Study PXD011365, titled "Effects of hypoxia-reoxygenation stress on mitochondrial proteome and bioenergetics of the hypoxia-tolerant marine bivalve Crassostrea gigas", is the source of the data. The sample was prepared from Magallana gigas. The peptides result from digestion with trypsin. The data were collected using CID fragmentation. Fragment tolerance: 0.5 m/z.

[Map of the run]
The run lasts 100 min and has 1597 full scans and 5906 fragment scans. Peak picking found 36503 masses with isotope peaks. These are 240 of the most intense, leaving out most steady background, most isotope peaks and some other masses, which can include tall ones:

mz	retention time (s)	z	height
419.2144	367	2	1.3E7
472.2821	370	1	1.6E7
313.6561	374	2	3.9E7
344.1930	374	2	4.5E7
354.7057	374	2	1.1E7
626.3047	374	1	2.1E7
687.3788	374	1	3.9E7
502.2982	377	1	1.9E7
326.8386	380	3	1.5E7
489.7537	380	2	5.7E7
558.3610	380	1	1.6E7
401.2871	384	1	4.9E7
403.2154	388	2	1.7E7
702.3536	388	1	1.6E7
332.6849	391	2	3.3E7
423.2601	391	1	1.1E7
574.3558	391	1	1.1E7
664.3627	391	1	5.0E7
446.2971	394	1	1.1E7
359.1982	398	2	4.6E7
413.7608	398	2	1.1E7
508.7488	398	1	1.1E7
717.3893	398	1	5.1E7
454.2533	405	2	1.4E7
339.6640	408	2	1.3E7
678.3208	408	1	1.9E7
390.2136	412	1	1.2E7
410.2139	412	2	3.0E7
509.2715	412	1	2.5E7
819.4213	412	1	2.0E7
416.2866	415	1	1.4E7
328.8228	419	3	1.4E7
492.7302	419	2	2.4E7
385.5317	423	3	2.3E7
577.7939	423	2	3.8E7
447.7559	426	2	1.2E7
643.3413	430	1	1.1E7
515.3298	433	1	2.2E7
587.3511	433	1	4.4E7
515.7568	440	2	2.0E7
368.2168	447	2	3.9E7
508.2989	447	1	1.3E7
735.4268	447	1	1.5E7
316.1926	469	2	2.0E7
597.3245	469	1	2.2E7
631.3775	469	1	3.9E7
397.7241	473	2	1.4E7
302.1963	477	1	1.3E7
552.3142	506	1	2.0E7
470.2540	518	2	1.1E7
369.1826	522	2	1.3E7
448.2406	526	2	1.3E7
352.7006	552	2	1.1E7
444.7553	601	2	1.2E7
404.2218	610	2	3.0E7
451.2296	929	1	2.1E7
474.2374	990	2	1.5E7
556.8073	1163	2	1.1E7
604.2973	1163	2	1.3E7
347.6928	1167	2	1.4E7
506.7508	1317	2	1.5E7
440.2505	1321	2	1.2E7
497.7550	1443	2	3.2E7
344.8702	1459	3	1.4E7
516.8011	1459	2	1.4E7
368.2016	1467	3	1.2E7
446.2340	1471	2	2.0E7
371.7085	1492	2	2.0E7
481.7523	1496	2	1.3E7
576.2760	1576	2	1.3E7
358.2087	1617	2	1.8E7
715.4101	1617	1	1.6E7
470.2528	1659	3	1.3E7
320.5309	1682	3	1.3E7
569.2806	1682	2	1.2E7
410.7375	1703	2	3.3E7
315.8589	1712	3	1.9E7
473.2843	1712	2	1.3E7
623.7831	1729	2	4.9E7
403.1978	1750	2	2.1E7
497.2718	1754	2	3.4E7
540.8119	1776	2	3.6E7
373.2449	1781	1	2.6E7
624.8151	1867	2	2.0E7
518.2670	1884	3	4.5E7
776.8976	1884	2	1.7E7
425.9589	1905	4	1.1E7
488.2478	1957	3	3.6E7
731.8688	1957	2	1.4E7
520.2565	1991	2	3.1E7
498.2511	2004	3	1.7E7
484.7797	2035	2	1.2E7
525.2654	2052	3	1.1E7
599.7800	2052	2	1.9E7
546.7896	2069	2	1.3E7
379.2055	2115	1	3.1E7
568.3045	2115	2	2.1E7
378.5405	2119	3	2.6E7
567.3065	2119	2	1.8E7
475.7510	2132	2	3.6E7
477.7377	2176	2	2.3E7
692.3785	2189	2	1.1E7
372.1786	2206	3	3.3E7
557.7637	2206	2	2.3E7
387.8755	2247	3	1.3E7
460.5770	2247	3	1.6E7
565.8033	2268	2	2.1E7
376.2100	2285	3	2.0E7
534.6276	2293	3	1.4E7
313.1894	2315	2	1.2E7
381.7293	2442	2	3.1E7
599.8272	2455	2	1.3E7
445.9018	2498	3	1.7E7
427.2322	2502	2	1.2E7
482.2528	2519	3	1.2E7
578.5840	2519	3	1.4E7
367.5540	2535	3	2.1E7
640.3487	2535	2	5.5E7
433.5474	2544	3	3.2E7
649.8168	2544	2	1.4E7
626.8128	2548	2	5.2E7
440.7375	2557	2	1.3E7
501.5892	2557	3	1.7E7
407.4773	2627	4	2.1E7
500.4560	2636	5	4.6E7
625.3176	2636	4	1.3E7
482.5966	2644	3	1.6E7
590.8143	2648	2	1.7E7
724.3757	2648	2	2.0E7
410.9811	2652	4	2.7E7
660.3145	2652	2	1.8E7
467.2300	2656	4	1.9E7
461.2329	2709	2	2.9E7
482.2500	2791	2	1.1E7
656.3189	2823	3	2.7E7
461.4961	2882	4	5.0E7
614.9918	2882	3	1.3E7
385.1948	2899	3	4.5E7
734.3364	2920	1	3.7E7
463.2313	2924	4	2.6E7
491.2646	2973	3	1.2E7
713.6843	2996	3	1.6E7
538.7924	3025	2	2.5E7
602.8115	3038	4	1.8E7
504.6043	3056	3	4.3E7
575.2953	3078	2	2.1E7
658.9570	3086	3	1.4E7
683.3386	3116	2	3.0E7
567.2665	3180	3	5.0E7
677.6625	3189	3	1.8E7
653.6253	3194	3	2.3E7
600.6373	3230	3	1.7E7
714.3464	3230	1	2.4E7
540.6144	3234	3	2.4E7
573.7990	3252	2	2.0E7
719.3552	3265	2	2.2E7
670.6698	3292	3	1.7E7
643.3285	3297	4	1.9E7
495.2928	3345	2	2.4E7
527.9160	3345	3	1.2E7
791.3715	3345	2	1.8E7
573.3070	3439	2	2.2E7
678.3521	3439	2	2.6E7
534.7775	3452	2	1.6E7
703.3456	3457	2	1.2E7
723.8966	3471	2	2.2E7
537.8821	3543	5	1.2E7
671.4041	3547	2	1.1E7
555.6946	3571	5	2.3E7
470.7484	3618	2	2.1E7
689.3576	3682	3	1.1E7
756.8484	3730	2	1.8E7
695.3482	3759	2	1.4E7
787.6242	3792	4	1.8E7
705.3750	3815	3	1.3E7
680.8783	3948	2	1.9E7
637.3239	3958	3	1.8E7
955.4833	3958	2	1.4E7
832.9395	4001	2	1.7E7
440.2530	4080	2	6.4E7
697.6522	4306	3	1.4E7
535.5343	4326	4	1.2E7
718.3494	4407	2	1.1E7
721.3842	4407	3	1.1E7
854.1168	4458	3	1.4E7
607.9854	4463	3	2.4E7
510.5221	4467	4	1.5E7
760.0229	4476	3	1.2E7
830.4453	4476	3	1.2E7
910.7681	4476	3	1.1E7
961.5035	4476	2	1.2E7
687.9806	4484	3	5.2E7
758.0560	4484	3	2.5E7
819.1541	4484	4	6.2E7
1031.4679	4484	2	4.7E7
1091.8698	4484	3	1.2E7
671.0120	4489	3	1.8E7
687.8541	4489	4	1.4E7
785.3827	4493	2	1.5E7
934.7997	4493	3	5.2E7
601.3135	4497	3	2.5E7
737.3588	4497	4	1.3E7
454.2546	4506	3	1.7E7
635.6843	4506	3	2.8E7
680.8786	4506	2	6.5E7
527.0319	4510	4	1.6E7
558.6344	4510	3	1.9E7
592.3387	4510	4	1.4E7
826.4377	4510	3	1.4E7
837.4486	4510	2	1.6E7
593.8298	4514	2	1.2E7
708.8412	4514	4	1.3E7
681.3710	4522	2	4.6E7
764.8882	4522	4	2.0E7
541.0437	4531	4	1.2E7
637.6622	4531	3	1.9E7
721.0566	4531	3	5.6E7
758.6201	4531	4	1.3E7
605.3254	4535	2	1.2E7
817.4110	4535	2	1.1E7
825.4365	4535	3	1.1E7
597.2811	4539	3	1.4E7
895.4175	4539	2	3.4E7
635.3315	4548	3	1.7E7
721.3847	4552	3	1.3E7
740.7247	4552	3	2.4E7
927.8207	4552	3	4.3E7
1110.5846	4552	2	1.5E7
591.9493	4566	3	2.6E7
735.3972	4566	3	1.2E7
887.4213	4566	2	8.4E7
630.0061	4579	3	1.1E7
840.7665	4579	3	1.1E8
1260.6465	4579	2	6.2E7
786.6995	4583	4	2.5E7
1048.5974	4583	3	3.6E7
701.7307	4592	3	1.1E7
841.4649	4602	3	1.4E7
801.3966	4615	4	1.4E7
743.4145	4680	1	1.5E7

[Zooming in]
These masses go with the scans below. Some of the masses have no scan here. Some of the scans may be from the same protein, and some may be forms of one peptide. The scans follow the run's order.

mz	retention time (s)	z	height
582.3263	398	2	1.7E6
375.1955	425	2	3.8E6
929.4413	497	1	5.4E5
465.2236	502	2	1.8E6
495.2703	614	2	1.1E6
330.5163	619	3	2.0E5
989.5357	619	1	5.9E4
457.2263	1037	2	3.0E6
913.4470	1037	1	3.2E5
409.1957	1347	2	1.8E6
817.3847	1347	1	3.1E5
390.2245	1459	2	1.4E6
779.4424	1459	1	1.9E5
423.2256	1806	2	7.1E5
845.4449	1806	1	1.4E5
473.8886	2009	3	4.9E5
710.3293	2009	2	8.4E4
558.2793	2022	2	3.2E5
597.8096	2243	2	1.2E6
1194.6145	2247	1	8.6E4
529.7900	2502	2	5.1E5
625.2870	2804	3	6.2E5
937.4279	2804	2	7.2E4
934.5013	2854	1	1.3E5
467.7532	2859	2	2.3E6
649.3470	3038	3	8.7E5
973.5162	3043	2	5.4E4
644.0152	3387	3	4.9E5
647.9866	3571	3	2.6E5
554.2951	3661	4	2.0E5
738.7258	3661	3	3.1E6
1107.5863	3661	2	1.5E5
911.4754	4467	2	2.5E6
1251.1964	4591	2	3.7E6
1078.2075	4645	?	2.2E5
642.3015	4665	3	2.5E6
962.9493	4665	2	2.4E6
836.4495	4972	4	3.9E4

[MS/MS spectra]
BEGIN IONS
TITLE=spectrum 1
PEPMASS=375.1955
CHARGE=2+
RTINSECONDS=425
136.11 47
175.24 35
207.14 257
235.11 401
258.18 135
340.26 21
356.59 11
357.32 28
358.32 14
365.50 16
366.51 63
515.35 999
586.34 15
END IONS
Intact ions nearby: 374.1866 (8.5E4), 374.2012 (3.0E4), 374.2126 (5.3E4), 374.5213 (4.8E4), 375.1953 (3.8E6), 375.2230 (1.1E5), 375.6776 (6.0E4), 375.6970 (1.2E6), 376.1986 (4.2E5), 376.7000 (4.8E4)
Fragment ions: 515.35 = y5; 258.18 = y5^2; 235.11 = b2 +YA; 207.14 = a2
Interpretation: YAPEAAK, probable
Protein: Mesencephalic astrocyte-derived neurotrophic factor homolog (A0A8W8LPR5, Magallana gigas)

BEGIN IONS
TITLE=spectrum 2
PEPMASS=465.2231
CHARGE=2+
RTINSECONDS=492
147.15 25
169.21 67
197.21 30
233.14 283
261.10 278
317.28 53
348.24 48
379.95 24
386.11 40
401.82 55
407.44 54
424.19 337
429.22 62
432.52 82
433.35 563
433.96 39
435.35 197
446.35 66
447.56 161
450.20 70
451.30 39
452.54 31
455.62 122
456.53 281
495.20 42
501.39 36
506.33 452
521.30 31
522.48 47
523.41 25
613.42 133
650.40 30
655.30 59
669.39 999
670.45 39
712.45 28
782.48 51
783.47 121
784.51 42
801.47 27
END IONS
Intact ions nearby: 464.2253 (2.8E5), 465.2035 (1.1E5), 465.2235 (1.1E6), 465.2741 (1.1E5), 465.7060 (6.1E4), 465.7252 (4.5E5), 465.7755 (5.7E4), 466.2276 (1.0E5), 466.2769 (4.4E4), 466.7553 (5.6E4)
Fragment ions: 147.15 = y1 +K; 348.24 = y3 +SN; 435.35 = y4 +S; 506.33 = y5 +A; 669.39 = y6 +Y; 782.48 = y7 +L; 424.19 = b3 +M[Oxidation]LY; 495.20 = b4 +A; 783.47 = b7 +SSN; 233.14 = a2; 261.10 = b2 or y2; 456.53 = precursor-H2O^2; 670.45 = y6 iso1; 784.51 = b7 iso1
Interpretation: M[Oxidation]LYASSNK, secure
Protein: Cofilin (CGI_10027462, K1PYB0, Magallana gigas)

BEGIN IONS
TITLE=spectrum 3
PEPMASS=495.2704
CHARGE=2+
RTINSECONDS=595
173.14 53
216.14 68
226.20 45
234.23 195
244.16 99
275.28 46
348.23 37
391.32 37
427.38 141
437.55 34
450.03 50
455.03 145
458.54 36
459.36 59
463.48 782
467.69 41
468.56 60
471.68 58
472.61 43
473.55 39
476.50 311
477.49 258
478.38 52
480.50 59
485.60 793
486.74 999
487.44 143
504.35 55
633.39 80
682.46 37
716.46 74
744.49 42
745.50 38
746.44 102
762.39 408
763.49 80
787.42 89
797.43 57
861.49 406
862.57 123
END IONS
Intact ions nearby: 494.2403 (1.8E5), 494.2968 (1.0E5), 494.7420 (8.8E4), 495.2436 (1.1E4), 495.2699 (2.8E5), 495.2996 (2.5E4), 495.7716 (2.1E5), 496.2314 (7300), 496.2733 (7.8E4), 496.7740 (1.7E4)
Fragment ions: 244.16 = y2 +PK; 391.32 = y3 +M[Oxidation]; 504.35 = y4 +L; 633.39 = y5 +E; 762.39 = y6 +E; 861.49 = y7 +V; 746.44 = b6; 226.20 = y2-H2O; 744.49 = y6-H2O; 486.74 = precursor-H2O^2; 763.49 = y6 iso1; 862.57 = y7 iso1
Interpretation: KVEELM[Oxidation]PK, secure
Protein: Mesencephalic astrocyte-derived neurotrophic factor homolog (A0A8W8LPR5, Magallana gigas)

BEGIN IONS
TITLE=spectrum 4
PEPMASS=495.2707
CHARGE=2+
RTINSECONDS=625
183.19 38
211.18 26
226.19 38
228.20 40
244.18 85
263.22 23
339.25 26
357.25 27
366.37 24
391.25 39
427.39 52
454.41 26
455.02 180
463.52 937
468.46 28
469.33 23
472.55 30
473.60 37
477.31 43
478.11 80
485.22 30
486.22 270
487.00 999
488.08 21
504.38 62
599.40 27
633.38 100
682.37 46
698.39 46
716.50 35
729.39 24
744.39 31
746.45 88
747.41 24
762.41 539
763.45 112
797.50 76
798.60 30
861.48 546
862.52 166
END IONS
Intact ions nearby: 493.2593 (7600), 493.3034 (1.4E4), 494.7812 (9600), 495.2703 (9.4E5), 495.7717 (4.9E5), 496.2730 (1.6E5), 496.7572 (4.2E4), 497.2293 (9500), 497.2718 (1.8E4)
The same precursor as scan 3 and at about the same time. The peaks in common include that scan's b6, y2, y3, y4, y5, y6 and y7.
Fragment ions: 244.18 = y2 +PK; 391.25 = y3 +M[Oxidation]; 504.38 = y4 +L; 633.38 = y5 +E; 762.41 = y6 +E; 861.48 = y7 +V; 228.20 = b2 +KV; 357.25 = b3 +E; 599.40 = b5 +EL; 746.45 = b6 +M[Oxidation]; 226.19 = y2-H2O; 744.39 = y6-H2O; 211.18 = b2-NH3; 339.25 = b3-H2O; 729.39 = b6-NH3; 747.41 = b6 iso1; 763.45 = y6 iso1; 862.52 = y7 iso1
Interpretation: KVEELM[Oxidation]PK, secure
Protein: Mesencephalic astrocyte-derived neurotrophic factor homolog (A0A8W8LPR5, Magallana gigas)

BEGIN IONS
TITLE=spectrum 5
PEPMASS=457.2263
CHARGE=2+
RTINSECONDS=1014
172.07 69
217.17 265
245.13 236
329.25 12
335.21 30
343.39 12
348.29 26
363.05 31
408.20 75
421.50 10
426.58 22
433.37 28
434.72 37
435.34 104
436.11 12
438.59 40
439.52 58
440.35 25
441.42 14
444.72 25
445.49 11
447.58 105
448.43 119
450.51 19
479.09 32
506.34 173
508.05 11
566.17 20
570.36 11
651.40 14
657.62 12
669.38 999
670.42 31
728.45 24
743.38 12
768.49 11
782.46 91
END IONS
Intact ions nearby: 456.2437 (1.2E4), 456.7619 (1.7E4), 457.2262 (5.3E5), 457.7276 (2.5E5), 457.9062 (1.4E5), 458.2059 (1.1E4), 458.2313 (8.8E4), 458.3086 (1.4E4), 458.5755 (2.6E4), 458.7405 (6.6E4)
Compared with scan 2, the neutral mass is about 15.99 Da lighter. The peaks in common include that scan's y3, y4, y5, y6 and y7. Moved by the same mass: scan 2's b3 to 408.20, b4 to 479.09.
Fragment ions: 348.29 = y3 +SNK; 435.34 = y4 +S; 506.34 = y5 +A; 669.38 = y6 +Y; 335.21 = y6^2; 782.46 = y7 +L; 245.13 = b2 +ML; 408.20 = b3 +Y; 479.09 = b4 +A; 217.17 = a2; 448.43 = precursor-H2O^2; 670.42 = y6 iso1
Interpretation: MLYASSNK, secure
Protein: Cofilin (CGI_10027462, K1PYB0, Magallana gigas)

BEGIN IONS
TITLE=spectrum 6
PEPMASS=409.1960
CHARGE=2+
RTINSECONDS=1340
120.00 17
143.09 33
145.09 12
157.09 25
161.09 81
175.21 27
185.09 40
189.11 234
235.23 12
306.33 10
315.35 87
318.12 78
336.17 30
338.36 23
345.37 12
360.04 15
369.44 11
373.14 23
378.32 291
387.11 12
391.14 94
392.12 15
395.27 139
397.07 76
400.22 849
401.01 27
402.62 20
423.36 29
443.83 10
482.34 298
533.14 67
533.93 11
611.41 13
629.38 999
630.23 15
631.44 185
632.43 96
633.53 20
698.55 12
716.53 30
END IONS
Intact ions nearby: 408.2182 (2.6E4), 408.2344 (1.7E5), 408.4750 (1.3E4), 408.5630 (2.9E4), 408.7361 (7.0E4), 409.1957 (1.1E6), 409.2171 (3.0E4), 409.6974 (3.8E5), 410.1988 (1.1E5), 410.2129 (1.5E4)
Fragment ions: 175.21 = y1 +R; 338.36 = y2 +Y; 395.27 = y3 +G; 482.34 = y4 +S; 629.38 = y5 +F; 315.35 = y5^2; 716.53 = y6 +S; 189.11 = b2 +TS; 336.17 = b3 +F; 423.36 = b4 +S; 157.09 = y1-H2O; 378.32 = y3-NH3; 318.12 = b3-H2O; 161.09 = a2; 400.22 = precursor-H2O^2; 630.23 = y5 iso1
Interpretation: TSFSGYR, secure
Protein: Glucose dehydrogenase [acceptor] (CGI_10007098, K1QUE1, Magallana gigas)

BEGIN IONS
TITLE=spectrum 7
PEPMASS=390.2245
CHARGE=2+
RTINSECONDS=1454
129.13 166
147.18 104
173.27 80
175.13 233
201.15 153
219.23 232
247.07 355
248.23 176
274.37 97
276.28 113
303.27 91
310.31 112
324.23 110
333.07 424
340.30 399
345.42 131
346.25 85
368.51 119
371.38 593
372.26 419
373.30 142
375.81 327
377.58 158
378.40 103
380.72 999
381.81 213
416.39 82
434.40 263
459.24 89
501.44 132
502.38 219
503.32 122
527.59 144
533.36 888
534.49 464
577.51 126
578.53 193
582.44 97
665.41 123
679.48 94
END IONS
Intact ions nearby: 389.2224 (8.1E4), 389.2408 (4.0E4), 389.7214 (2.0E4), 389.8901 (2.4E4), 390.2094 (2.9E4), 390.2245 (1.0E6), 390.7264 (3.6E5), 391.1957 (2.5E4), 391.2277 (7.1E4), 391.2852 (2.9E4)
Fragment ions: 175.13 = y1 +R; 276.28 = y2 +T; 333.07 = y3 +G; 434.40 = y4 +T; 533.36 = y5 +V; 247.07 = b2 +FV; 219.23 = a2; 380.72 = precursor-H2O^2
Interpretation: FVVTGTR, probable
Protein: UspA domain-containing protein (A0A8W8LZT9, Magallana gigas)

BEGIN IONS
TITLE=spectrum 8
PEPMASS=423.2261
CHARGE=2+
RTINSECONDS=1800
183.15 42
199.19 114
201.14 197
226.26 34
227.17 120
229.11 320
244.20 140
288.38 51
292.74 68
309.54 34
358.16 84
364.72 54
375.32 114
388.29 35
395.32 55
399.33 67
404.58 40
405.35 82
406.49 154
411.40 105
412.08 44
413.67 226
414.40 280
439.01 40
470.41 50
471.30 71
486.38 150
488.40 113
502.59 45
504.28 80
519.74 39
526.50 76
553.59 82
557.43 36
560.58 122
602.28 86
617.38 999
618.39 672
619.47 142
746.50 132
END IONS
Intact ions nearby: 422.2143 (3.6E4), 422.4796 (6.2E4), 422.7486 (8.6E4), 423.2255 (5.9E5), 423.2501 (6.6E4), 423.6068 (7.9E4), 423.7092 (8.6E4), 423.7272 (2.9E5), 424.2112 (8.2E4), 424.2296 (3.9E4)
Fragment ions: 244.20 = y2 +PK; 375.32 = y3 +M; 488.40 = y4 +L; 617.38 = y5 +E; 746.50 = y6 +E; 229.11 = b2 +VE; 358.16 = b3 +E; 602.28 = b5 +LM; 226.26 = y2-H2O; 227.17 = y2-NH3; 470.41 = y4-H2O; 201.14 = a2; 414.40 = precursor-H2O^2
Interpretation: VEELMPK, secure
Protein: Mesencephalic astrocyte-derived neurotrophic factor homolog (A0A8W8LPR5, Magallana gigas)

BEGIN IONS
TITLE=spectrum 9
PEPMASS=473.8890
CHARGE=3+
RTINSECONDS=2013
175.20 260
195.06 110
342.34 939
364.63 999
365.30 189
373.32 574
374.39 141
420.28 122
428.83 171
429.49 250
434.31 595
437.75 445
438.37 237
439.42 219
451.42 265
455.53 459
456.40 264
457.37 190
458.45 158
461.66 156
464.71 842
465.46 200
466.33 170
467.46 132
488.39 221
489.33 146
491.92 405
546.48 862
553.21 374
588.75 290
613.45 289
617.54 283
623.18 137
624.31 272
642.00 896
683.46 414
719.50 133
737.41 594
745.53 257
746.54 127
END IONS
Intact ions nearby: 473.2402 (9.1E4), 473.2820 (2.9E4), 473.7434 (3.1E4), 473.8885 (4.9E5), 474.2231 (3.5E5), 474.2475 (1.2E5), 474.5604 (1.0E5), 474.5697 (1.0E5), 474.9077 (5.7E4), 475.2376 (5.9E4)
Fragment ions: 175.20 = y1 +R; 546.48 = y4 +GWQ; 683.46 = y5 +H; 342.34 = y5^2; 434.31 = y7^2 +AL; 491.92 = y8^2 +D; 613.45 = y11^2 +GAD; 642.00 = y12^2 +G; 195.06 = b2 +HG; 553.21 = b6; 624.31 = b7 +A; 737.41 = b8 +L; 437.75 = b9^2 +H; 373.32 = b11^3 +GW; 420.28 = b5-H2O
Interpretation: HGGADDALHGWQR, secure
Protein: Cilia- and flagella-associated protein 77 (A0A8W8KYS3, Magallana gigas)

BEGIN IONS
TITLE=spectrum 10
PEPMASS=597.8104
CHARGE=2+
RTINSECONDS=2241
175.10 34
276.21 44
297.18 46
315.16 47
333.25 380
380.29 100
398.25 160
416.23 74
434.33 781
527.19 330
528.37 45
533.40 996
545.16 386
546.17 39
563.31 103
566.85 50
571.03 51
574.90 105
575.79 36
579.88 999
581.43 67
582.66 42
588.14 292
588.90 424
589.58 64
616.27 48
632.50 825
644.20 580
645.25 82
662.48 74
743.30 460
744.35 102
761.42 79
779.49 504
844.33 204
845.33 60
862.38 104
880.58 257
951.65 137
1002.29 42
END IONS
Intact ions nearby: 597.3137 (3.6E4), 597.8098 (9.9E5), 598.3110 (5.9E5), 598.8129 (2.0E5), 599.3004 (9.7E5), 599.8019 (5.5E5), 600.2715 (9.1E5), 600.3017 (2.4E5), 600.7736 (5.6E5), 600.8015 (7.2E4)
Relative to scan 7, this peptide measures about 415.17 Da heavier. Shared peaks include scan 7's y1, y2, y3, y4 and y5. Moved by the same mass: scan 7's b2 to 662.48 (b6 here).
Fragment ions: 175.10 = y1 +R; 276.21 = y2 +T; 333.25 = y3 +G; 434.33 = y4 +T; 533.40 = y5 +V; 632.50 = y6 +V; 779.49 = y7 +F; 880.58 = y8 +T; 951.65 = y9 +A; 315.16 = b3 +ENA; 416.23 = b4 +T; 563.31 = b5 +F; 662.48 = b6 +V; 761.42 = b7 +V; 862.38 = b8 +T; 297.18 = b3-H2O; 398.25 = b4-H2O; 588.90 = precursor-H2O^2
Interpretation: ENATFVVTGTR, secure
Protein: UspA domain-containing protein (A0A8W8LZT9, Magallana gigas)

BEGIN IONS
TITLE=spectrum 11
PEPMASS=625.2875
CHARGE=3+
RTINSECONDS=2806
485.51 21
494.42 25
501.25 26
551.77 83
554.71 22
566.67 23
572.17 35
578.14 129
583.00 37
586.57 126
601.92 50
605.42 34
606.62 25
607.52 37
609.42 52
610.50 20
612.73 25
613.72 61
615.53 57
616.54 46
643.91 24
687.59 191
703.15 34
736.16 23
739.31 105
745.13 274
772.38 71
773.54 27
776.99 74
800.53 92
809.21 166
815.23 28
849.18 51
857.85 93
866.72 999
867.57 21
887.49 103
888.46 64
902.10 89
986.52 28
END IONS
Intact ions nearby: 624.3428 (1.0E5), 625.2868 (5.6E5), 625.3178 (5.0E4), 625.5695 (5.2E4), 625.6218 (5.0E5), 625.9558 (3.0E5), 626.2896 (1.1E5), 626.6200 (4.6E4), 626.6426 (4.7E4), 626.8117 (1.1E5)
Fragment ions: 609.42 = y5; 772.38 = y6 +Y; 887.49 = y7 +D; 986.52 = y8 +V; 586.57 = y10^2 +GK; 643.91 = y11^2 +D; 687.59 = y12^2 +S; 745.13 = y13^2 +D; 809.21 = y14^2 +Q; 866.72 = y15^2 +D; 902.10 = y16^2 +A; 501.25 = b5; 551.77 = b11^2; 578.14 = y15^3 or y10-NH3^2; 610.50 = y5 iso1; 773.54 = y6 iso1
Interpretation: AADQDSDGKVDYSEFVK, secure
Protein: Sulfhydryl light chain (A0A8W8I941, Magallana gigas)

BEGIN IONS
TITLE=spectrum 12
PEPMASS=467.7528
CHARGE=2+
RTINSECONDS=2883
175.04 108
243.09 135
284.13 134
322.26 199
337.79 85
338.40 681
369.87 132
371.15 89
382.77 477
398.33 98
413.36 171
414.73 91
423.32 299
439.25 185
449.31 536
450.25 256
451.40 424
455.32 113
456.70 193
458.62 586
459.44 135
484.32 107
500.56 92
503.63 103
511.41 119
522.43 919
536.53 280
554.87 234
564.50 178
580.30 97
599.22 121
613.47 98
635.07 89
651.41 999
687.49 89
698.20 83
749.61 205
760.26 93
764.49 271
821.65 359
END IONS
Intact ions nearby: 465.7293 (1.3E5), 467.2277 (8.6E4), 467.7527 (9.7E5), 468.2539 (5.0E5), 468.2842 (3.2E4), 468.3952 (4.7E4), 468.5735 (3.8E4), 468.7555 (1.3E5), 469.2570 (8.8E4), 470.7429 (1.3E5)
Fragment ions: 322.26 = y2 +FR; 451.40 = y3 +E; 522.43 = y4 +A; 651.41 = y5 +E; 764.49 = y6 +I; 382.77 = y6^2; 821.65 = y7 +G; 413.36 = b4; 484.32 = b5 +A; 613.47 = b6 +E; 458.62 = precursor-H2O^2
Interpretation: LGIEAEFR, secure
Protein: UspA domain-containing protein (A0A8W8LZT9, Magallana gigas)

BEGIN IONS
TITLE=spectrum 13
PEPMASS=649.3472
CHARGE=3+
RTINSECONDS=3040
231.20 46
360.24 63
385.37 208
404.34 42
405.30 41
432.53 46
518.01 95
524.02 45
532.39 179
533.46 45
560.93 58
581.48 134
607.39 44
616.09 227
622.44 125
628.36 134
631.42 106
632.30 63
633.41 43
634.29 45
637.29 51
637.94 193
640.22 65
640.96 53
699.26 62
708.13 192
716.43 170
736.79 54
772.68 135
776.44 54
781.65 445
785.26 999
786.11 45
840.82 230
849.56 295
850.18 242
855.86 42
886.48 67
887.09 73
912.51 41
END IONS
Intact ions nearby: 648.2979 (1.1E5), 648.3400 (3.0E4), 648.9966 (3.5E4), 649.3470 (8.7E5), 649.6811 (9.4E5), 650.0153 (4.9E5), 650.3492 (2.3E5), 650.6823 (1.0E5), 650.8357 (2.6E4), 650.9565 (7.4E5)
Fragment ions: 385.37 = y3 +PLR; 532.39 = y4 +M[Oxidation]; 716.43 = y6 +AL; 432.53 = y7^2 +M[Oxidation]; 518.01 = y9^2 +GN; 736.79 = y13^2; 785.26 = y14^2 +P; 849.56 = y15^2 +E; 912.51 = b8; 616.09 = b11^2 +GNM[Oxidation]; 708.13 = b13^2 +AL; 781.65 = b14^2 +M[Oxidation]; 886.48 = b16^2 +PL; 628.36 = y5-NH3; 231.20 = b2-H2O; 360.24 = b3-H2O; 772.68 = b14-H2O^2; 533.46 = y4 iso1
Interpretation: FTEPPKLVGNM[Oxidation]ALM[Oxidation]PLR, secure
Protein: Actin-related protein 2/3 complex subunit 3 (CGI_10024321, K1QPZ1, Magallana gigas)

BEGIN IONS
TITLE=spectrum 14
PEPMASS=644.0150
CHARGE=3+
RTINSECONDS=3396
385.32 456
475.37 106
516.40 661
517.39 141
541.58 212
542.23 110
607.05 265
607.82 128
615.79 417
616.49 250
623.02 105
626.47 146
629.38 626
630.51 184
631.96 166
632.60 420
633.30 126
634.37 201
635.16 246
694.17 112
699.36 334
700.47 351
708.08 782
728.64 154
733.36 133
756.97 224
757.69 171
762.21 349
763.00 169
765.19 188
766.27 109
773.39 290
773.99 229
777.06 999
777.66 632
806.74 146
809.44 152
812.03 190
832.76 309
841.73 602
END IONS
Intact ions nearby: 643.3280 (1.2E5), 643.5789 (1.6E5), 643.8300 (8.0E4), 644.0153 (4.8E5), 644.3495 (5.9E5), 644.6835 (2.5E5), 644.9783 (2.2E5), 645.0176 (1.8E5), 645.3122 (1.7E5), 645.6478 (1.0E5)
Compared with scan 13, this peptide measures about 16.00 Da lighter. The peaks in common include that scan's b13^2 and y3. Shifted by that mass, divided by the ion's charge: scan 13's b14^2 to 773.39, y4 to 516.40, y6 to 700.47, y13^2 to 728.64, y14^2 to 777.06.
Fragment ions: 385.32 = y3 +PLR; 516.40 = y4 +M; 629.38 = y5 +L; 700.47 = y6 +A; 728.64 = y13^2; 777.06 = y14^2 +P; 841.73 = y15^2 +E; 475.37 = b4; 542.23 = b10^2; 708.08 = b13^2 +M[Oxidation]AL; 773.39 = b14^2 +M; 615.79 = b11^2 or y11^2; 517.39 = y4 iso1; 630.51 = y5 iso1
Interpretation: FTEPPKLVGNM[Oxidation]ALMPLR, secure
Protein: Actin-related protein 2/3 complex subunit 3 (CGI_10024321, K1QPZ1, Magallana gigas)

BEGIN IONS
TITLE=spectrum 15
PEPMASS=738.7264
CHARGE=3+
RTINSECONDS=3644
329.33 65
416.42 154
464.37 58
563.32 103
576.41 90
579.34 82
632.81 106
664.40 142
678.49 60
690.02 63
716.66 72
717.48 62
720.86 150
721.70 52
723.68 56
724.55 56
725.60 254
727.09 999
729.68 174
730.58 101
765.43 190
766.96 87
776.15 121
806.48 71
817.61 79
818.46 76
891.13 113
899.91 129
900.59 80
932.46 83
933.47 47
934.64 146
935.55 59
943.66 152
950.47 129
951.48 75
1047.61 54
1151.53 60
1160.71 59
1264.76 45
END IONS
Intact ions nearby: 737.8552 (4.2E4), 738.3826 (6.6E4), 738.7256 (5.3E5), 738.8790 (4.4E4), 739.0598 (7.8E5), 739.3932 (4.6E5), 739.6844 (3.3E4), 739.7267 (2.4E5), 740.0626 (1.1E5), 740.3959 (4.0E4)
Fragment ions: 329.33 = y3 +PGR; 416.42 = y4 +S; 563.32 = y5 +M[Oxidation]; 664.40 = y6 +T; 765.43 = y7 +T; 950.47 = y9 +NA; 1264.76 = b11; 632.81 = b11^2; 690.02 = b12^2 +N; 725.60 = b13^2 +A; 776.15 = b14^2 +T; 899.91 = b16^2 +TM[Oxidation]; 943.66 = b17^2 +S; 932.46 = y9-H2O; 716.66 = b13-H2O^2; 766.96 = b14-H2O^2; 817.61 = b15-H2O^2; 891.13 = b16-H2O^2; 934.64 = b17-H2O^2; 576.41 = b5 or b10^2; 951.48 = y9 iso1
Interpretation: VILLHVPESYINATTM[Oxidation]SPGR, secure
Protein: UspA domain-containing protein (A0A8W8LZT9, Magallana gigas)

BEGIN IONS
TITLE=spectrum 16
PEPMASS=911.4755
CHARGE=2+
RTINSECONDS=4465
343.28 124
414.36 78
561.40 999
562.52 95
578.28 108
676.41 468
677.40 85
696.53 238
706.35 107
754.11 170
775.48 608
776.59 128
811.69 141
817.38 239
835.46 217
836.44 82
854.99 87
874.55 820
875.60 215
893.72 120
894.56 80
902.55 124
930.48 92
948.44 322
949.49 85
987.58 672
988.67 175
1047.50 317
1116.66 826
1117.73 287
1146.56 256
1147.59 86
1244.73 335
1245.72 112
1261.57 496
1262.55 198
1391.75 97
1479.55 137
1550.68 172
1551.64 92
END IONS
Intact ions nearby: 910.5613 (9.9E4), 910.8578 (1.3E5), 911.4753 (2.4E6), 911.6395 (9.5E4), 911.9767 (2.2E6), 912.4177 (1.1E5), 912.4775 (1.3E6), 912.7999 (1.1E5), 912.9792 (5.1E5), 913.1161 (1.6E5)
Fragment ions: 343.28 = y3 +APR; 414.36 = y4 +A; 561.40 = y5 +F; 676.41 = y6 +D; 775.48 = y7 +V; 874.55 = y8 +V; 987.58 = y9 +I; 1116.66 = y10 +E; 1244.73 = y11 +K; 1391.75 = y12 +F; 696.53 = y12^2; 754.11 = y13^2 +D; 811.69 = y14^2 +D; 854.99 = y15^2 +S; 578.28 = b5; 706.35 = b6 +K; 835.46 = b7 +E; 948.44 = b8 +I; 1047.50 = b9 +V; 1146.56 = b10 +V; 1261.57 = b11 +D; 1550.68 = b14 +FAA; 817.38 = b7-H2O; 930.48 = b8-H2O; 902.55 = precursor-H2O^2; 562.52 = y5 iso1; 677.40 = y6 iso1; 776.59 = y7 iso1; 836.44 = b7 iso1; 875.60 = y8 iso1; 949.49 = b8 iso1; 988.67 = y9 iso1; 1117.73 = y10 iso1; 1147.59 = b10 iso1; 1245.72 = y11 iso1; 1262.55 = b11 iso1; 1551.64 = b14 iso1
Interpretation: LSDDFKEIVVDFAAPR, secure
Protein: Cofilin (CGI_10027462, K1PYB0, Magallana gigas)

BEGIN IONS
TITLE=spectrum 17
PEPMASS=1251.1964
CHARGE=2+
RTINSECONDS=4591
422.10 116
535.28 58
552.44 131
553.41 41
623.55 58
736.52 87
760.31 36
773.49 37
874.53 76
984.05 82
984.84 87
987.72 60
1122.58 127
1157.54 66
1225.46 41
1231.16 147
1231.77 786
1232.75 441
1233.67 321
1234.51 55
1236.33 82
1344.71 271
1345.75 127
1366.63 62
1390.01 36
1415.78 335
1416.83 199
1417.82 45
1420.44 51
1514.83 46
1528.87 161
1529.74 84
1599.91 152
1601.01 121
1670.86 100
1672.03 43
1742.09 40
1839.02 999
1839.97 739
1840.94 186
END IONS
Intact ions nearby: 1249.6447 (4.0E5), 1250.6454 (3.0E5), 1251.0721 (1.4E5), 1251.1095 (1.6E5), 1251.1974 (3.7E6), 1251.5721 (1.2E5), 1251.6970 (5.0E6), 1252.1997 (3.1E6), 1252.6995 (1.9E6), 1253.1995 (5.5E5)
Fragment ions: 987.72 = y11; 1231.77 = y13 +PF; 1344.71 = y14 +L; 1415.78 = y15 +A; 1528.87 = y16 +I; 1599.91 = y17 +A; 1670.86 = y18 +A; 1839.02 = y20 +PA; 984.05 = y21^2 +K; 1122.58 = y23^2 +YL; 422.10 = b3 +[Acetyl]-SEY; 535.28 = b4 +L; 1157.54 = b11; 1514.83 = b14 +LPF; 1232.75 = y13 iso1; 1345.75 = y14 iso1; 1416.83 = y15 iso1; 1529.74 = y16 iso1; 1601.01 = y17 iso1; 1672.03 = y18 iso1; 1839.97 = y20 iso1
Interpretation: [Acetyl]-SEYLKPAAAIALPFLGGAAGSVISR, secure
Protein: Translocator protein (A0A8W8J4P6, Magallana gigas)

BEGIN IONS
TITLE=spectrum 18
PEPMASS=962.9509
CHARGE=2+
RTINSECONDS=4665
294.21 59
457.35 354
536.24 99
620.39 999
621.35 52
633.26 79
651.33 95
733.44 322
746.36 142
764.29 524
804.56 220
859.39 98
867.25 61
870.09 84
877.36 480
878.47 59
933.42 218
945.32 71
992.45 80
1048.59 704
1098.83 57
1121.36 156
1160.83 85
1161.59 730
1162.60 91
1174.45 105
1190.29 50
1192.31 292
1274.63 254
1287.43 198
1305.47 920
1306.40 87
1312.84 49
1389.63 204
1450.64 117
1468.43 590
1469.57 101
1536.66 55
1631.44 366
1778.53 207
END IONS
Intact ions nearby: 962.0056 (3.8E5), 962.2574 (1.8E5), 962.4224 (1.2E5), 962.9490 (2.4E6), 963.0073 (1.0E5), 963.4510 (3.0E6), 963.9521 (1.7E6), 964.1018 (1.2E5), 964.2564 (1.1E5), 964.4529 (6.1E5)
Fragment ions: 294.21 = y2 +FK; 457.35 = y3 +Y; 620.39 = y4 +Y; 733.44 = y5 +I; 804.56 = y6 +A; 933.42 = y7 +E; 1048.59 = y8 +D; 1161.59 = y9 +I; 1274.63 = y10 +I; 1389.63 = y11 +D; 1536.66 = y12 +F; 870.09 = y14^2 +SD; 536.24 = b5; 651.33 = b6 +D; 764.29 = b7 +I; 877.36 = b8 +I; 992.45 = b9 +D; 1121.36 = b10 +E; 1192.31 = b11 +A; 1305.47 = b12 +I; 1468.43 = b13 +Y; 1631.44 = b14 +Y; 1778.53 = b15 +F; 633.26 = b6-H2O; 746.36 = b7-H2O; 859.39 = b8-H2O; 1174.45 = b11-H2O; 1287.43 = b12-H2O; 1450.64 = b13-H2O; 621.35 = y4 iso1; 878.47 = b8 iso1; 1162.60 = y9 iso1; 1306.40 = b12 iso1; 1469.57 = b13 iso1
Interpretation: DASDFDIIDEAIYYFK, secure
Protein: Actin-related protein 2/3 complex subunit 3 (CGI_10024321, K1QPZ1, Magallana gigas)

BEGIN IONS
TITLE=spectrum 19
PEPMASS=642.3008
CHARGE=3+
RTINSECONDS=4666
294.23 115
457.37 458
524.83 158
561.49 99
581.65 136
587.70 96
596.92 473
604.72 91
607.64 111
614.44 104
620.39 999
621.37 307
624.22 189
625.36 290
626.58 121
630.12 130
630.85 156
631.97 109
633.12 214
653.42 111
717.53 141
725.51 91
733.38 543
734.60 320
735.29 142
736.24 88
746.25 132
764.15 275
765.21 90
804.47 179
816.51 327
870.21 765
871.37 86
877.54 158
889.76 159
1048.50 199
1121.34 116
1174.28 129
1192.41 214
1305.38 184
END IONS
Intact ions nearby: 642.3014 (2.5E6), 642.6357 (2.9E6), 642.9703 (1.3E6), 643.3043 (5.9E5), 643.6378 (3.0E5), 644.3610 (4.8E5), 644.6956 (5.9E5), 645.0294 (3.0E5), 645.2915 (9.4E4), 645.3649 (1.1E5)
Same neutral mass as scan 18, in a different charge state and at about the same time. Recurring here: that scan's b11, y2, y3, y4, y5, y6, y8 and y14^2.
Fragment ions: 294.23 = y2 +FK; 457.37 = y3 +Y; 620.39 = y4 +Y; 733.38 = y5 +I; 804.47 = y6 +A; 1048.50 = y8 +DE; 524.83 = y8^2; 581.65 = y9^2 +I; 870.21 = y14^2; 764.15 = b7; 877.54 = b8 +I; 1121.34 = b10 +DE; 561.49 = b10^2; 1192.41 = b11 +A; 596.92 = b11^2; 653.42 = b12^2 +I; 735.29 = b13^2 +Y; 816.51 = b14^2 +Y; 889.76 = b15^2 +F; 633.12 = b6-H2O; 746.25 = b7-H2O; 621.37 = y4 iso1; 765.21 = b7 iso1
Interpretation: DASDFDIIDEAIYYFK, secure
Protein: Actin-related protein 2/3 complex subunit 3 (CGI_10024321, K1QPZ1, Magallana gigas)

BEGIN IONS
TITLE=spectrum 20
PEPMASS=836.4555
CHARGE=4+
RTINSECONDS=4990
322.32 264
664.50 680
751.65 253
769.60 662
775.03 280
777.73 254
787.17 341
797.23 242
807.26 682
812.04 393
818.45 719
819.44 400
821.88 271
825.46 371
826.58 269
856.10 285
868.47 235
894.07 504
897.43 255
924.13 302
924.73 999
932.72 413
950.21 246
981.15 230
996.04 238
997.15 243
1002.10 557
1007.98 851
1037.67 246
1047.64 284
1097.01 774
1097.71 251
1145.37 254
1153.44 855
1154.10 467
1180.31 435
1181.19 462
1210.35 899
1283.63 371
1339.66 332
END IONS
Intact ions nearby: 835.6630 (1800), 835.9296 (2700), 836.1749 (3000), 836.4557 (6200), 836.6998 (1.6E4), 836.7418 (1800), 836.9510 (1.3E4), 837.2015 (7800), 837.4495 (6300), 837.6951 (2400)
Fragment ions: no ion series assigned
Interpretation: none found

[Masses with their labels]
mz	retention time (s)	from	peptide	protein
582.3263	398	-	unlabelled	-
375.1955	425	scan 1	YAPEAAK	Mesencephalic astrocyte-derived neurotrophic factor homolog (A0A8W8LPR5)
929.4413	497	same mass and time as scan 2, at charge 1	M[Oxidation]LYASSNK	Cofilin (K1PYB0)
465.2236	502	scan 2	M[Oxidation]LYASSNK	Cofilin (K1PYB0)
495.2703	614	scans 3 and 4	KVEELM[Oxidation]PK	Mesencephalic astrocyte-derived neurotrophic factor homolog (A0A8W8LPR5)
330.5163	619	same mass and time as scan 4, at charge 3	KVEELM[Oxidation]PK	Mesencephalic astrocyte-derived neurotrophic factor homolog (A0A8W8LPR5)
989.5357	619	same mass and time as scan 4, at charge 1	KVEELM[Oxidation]PK	Mesencephalic astrocyte-derived neurotrophic factor homolog (A0A8W8LPR5)
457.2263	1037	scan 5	MLYASSNK	Cofilin (K1PYB0)
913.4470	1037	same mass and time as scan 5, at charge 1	MLYASSNK	Cofilin (K1PYB0)
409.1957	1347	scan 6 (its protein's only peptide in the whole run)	TSFSGYR	Glucose dehydrogenase [acceptor] (K1QUE1) (rests on one peptide)
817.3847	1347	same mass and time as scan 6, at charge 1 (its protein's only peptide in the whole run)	TSFSGYR	Glucose dehydrogenase [acceptor] (K1QUE1) (rests on one peptide)
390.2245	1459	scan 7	FVVTGTR	UspA domain-containing protein (A0A8W8LZT9)
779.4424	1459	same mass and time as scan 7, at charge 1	FVVTGTR	UspA domain-containing protein (A0A8W8LZT9)
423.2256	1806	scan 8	VEELMPK	Mesencephalic astrocyte-derived neurotrophic factor homolog (A0A8W8LPR5)
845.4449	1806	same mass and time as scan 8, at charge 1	VEELMPK	Mesencephalic astrocyte-derived neurotrophic factor homolog (A0A8W8LPR5)
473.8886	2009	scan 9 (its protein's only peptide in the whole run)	HGGADDALHGWQR	Cilia- and flagella-associated protein 77 (A0A8W8KYS3) (rests on one peptide)
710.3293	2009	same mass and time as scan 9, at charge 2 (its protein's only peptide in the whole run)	HGGADDALHGWQR	Cilia- and flagella-associated protein 77 (A0A8W8KYS3) (rests on one peptide)
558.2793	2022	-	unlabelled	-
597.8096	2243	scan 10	ENATFVVTGTR	UspA domain-containing protein (A0A8W8LZT9)
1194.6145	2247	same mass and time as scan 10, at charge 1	ENATFVVTGTR	UspA domain-containing protein (A0A8W8LZT9)
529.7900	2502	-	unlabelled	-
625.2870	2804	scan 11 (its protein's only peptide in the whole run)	AADQDSDGKVDYSEFVK	Sulfhydryl light chain (A0A8W8I941) (rests on one peptide)
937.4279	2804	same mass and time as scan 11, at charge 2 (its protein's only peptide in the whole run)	AADQDSDGKVDYSEFVK	Sulfhydryl light chain (A0A8W8I941) (rests on one peptide)
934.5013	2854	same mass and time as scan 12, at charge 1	LGIEAEFR	UspA domain-containing protein (A0A8W8LZT9)
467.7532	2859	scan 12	LGIEAEFR	UspA domain-containing protein (A0A8W8LZT9)
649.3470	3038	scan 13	FTEPPKLVGNM[Oxidation]ALM[Oxidation]PLR	Actin-related protein 2/3 complex subunit 3 (K1QPZ1)
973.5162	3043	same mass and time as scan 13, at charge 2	FTEPPKLVGNM[Oxidation]ALM[Oxidation]PLR	Actin-related protein 2/3 complex subunit 3 (K1QPZ1)
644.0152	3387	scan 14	FTEPPKLVGNM[Oxidation]ALMPLR	Actin-related protein 2/3 complex subunit 3 (K1QPZ1)
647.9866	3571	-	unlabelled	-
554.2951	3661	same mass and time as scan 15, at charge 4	VILLHVPESYINATTM[Oxidation]SPGR	UspA domain-containing protein (A0A8W8LZT9)
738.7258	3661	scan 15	VILLHVPESYINATTM[Oxidation]SPGR	UspA domain-containing protein (A0A8W8LZT9)
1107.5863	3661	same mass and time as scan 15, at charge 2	VILLHVPESYINATTM[Oxidation]SPGR	UspA domain-containing protein (A0A8W8LZT9)
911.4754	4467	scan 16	LSDDFKEIVVDFAAPR	Cofilin (K1PYB0)
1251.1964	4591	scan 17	[Acetyl]-SEYLKPAAAIALPFLGGAAGSVISR	Translocator protein (A0A8W8J4P6)
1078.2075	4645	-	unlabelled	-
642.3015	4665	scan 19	DASDFDIIDEAIYYFK	Actin-related protein 2/3 complex subunit 3 (K1QPZ1)
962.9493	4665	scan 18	DASDFDIIDEAIYYFK	Actin-related protein 2/3 complex subunit 3 (K1QPZ1)
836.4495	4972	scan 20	unlabelled	-

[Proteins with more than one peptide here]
- Scans 1, 3, 4 and 8: 3 peptides of Mesencephalic astrocyte-derived neurotrophic factor homolog (A0A8W8LPR5, Magallana gigas). These scans cover residues 163-177 of its 182 residues.
- Scans 2, 5 and 16: 2 peptides of Cofilin (CGI_10027462, K1PYB0, Magallana gigas). These scans cover residues 42-57 and 118-125 of its 161 residues.
- Scans 7, 10, 12 and 15: 4 peptides of UspA domain-containing protein (A0A8W8LZT9, Magallana gigas). These scans cover residues 44-63, 89-96 and 114-124 of its 157 residues.
- Scans 13, 14, 18 and 19: 2 peptides of Actin-related protein 2/3 complex subunit 3 (CGI_10024321, K1QPZ1, Magallana gigas). These scans cover residues 13-29 and 39-54 of its 181 residues.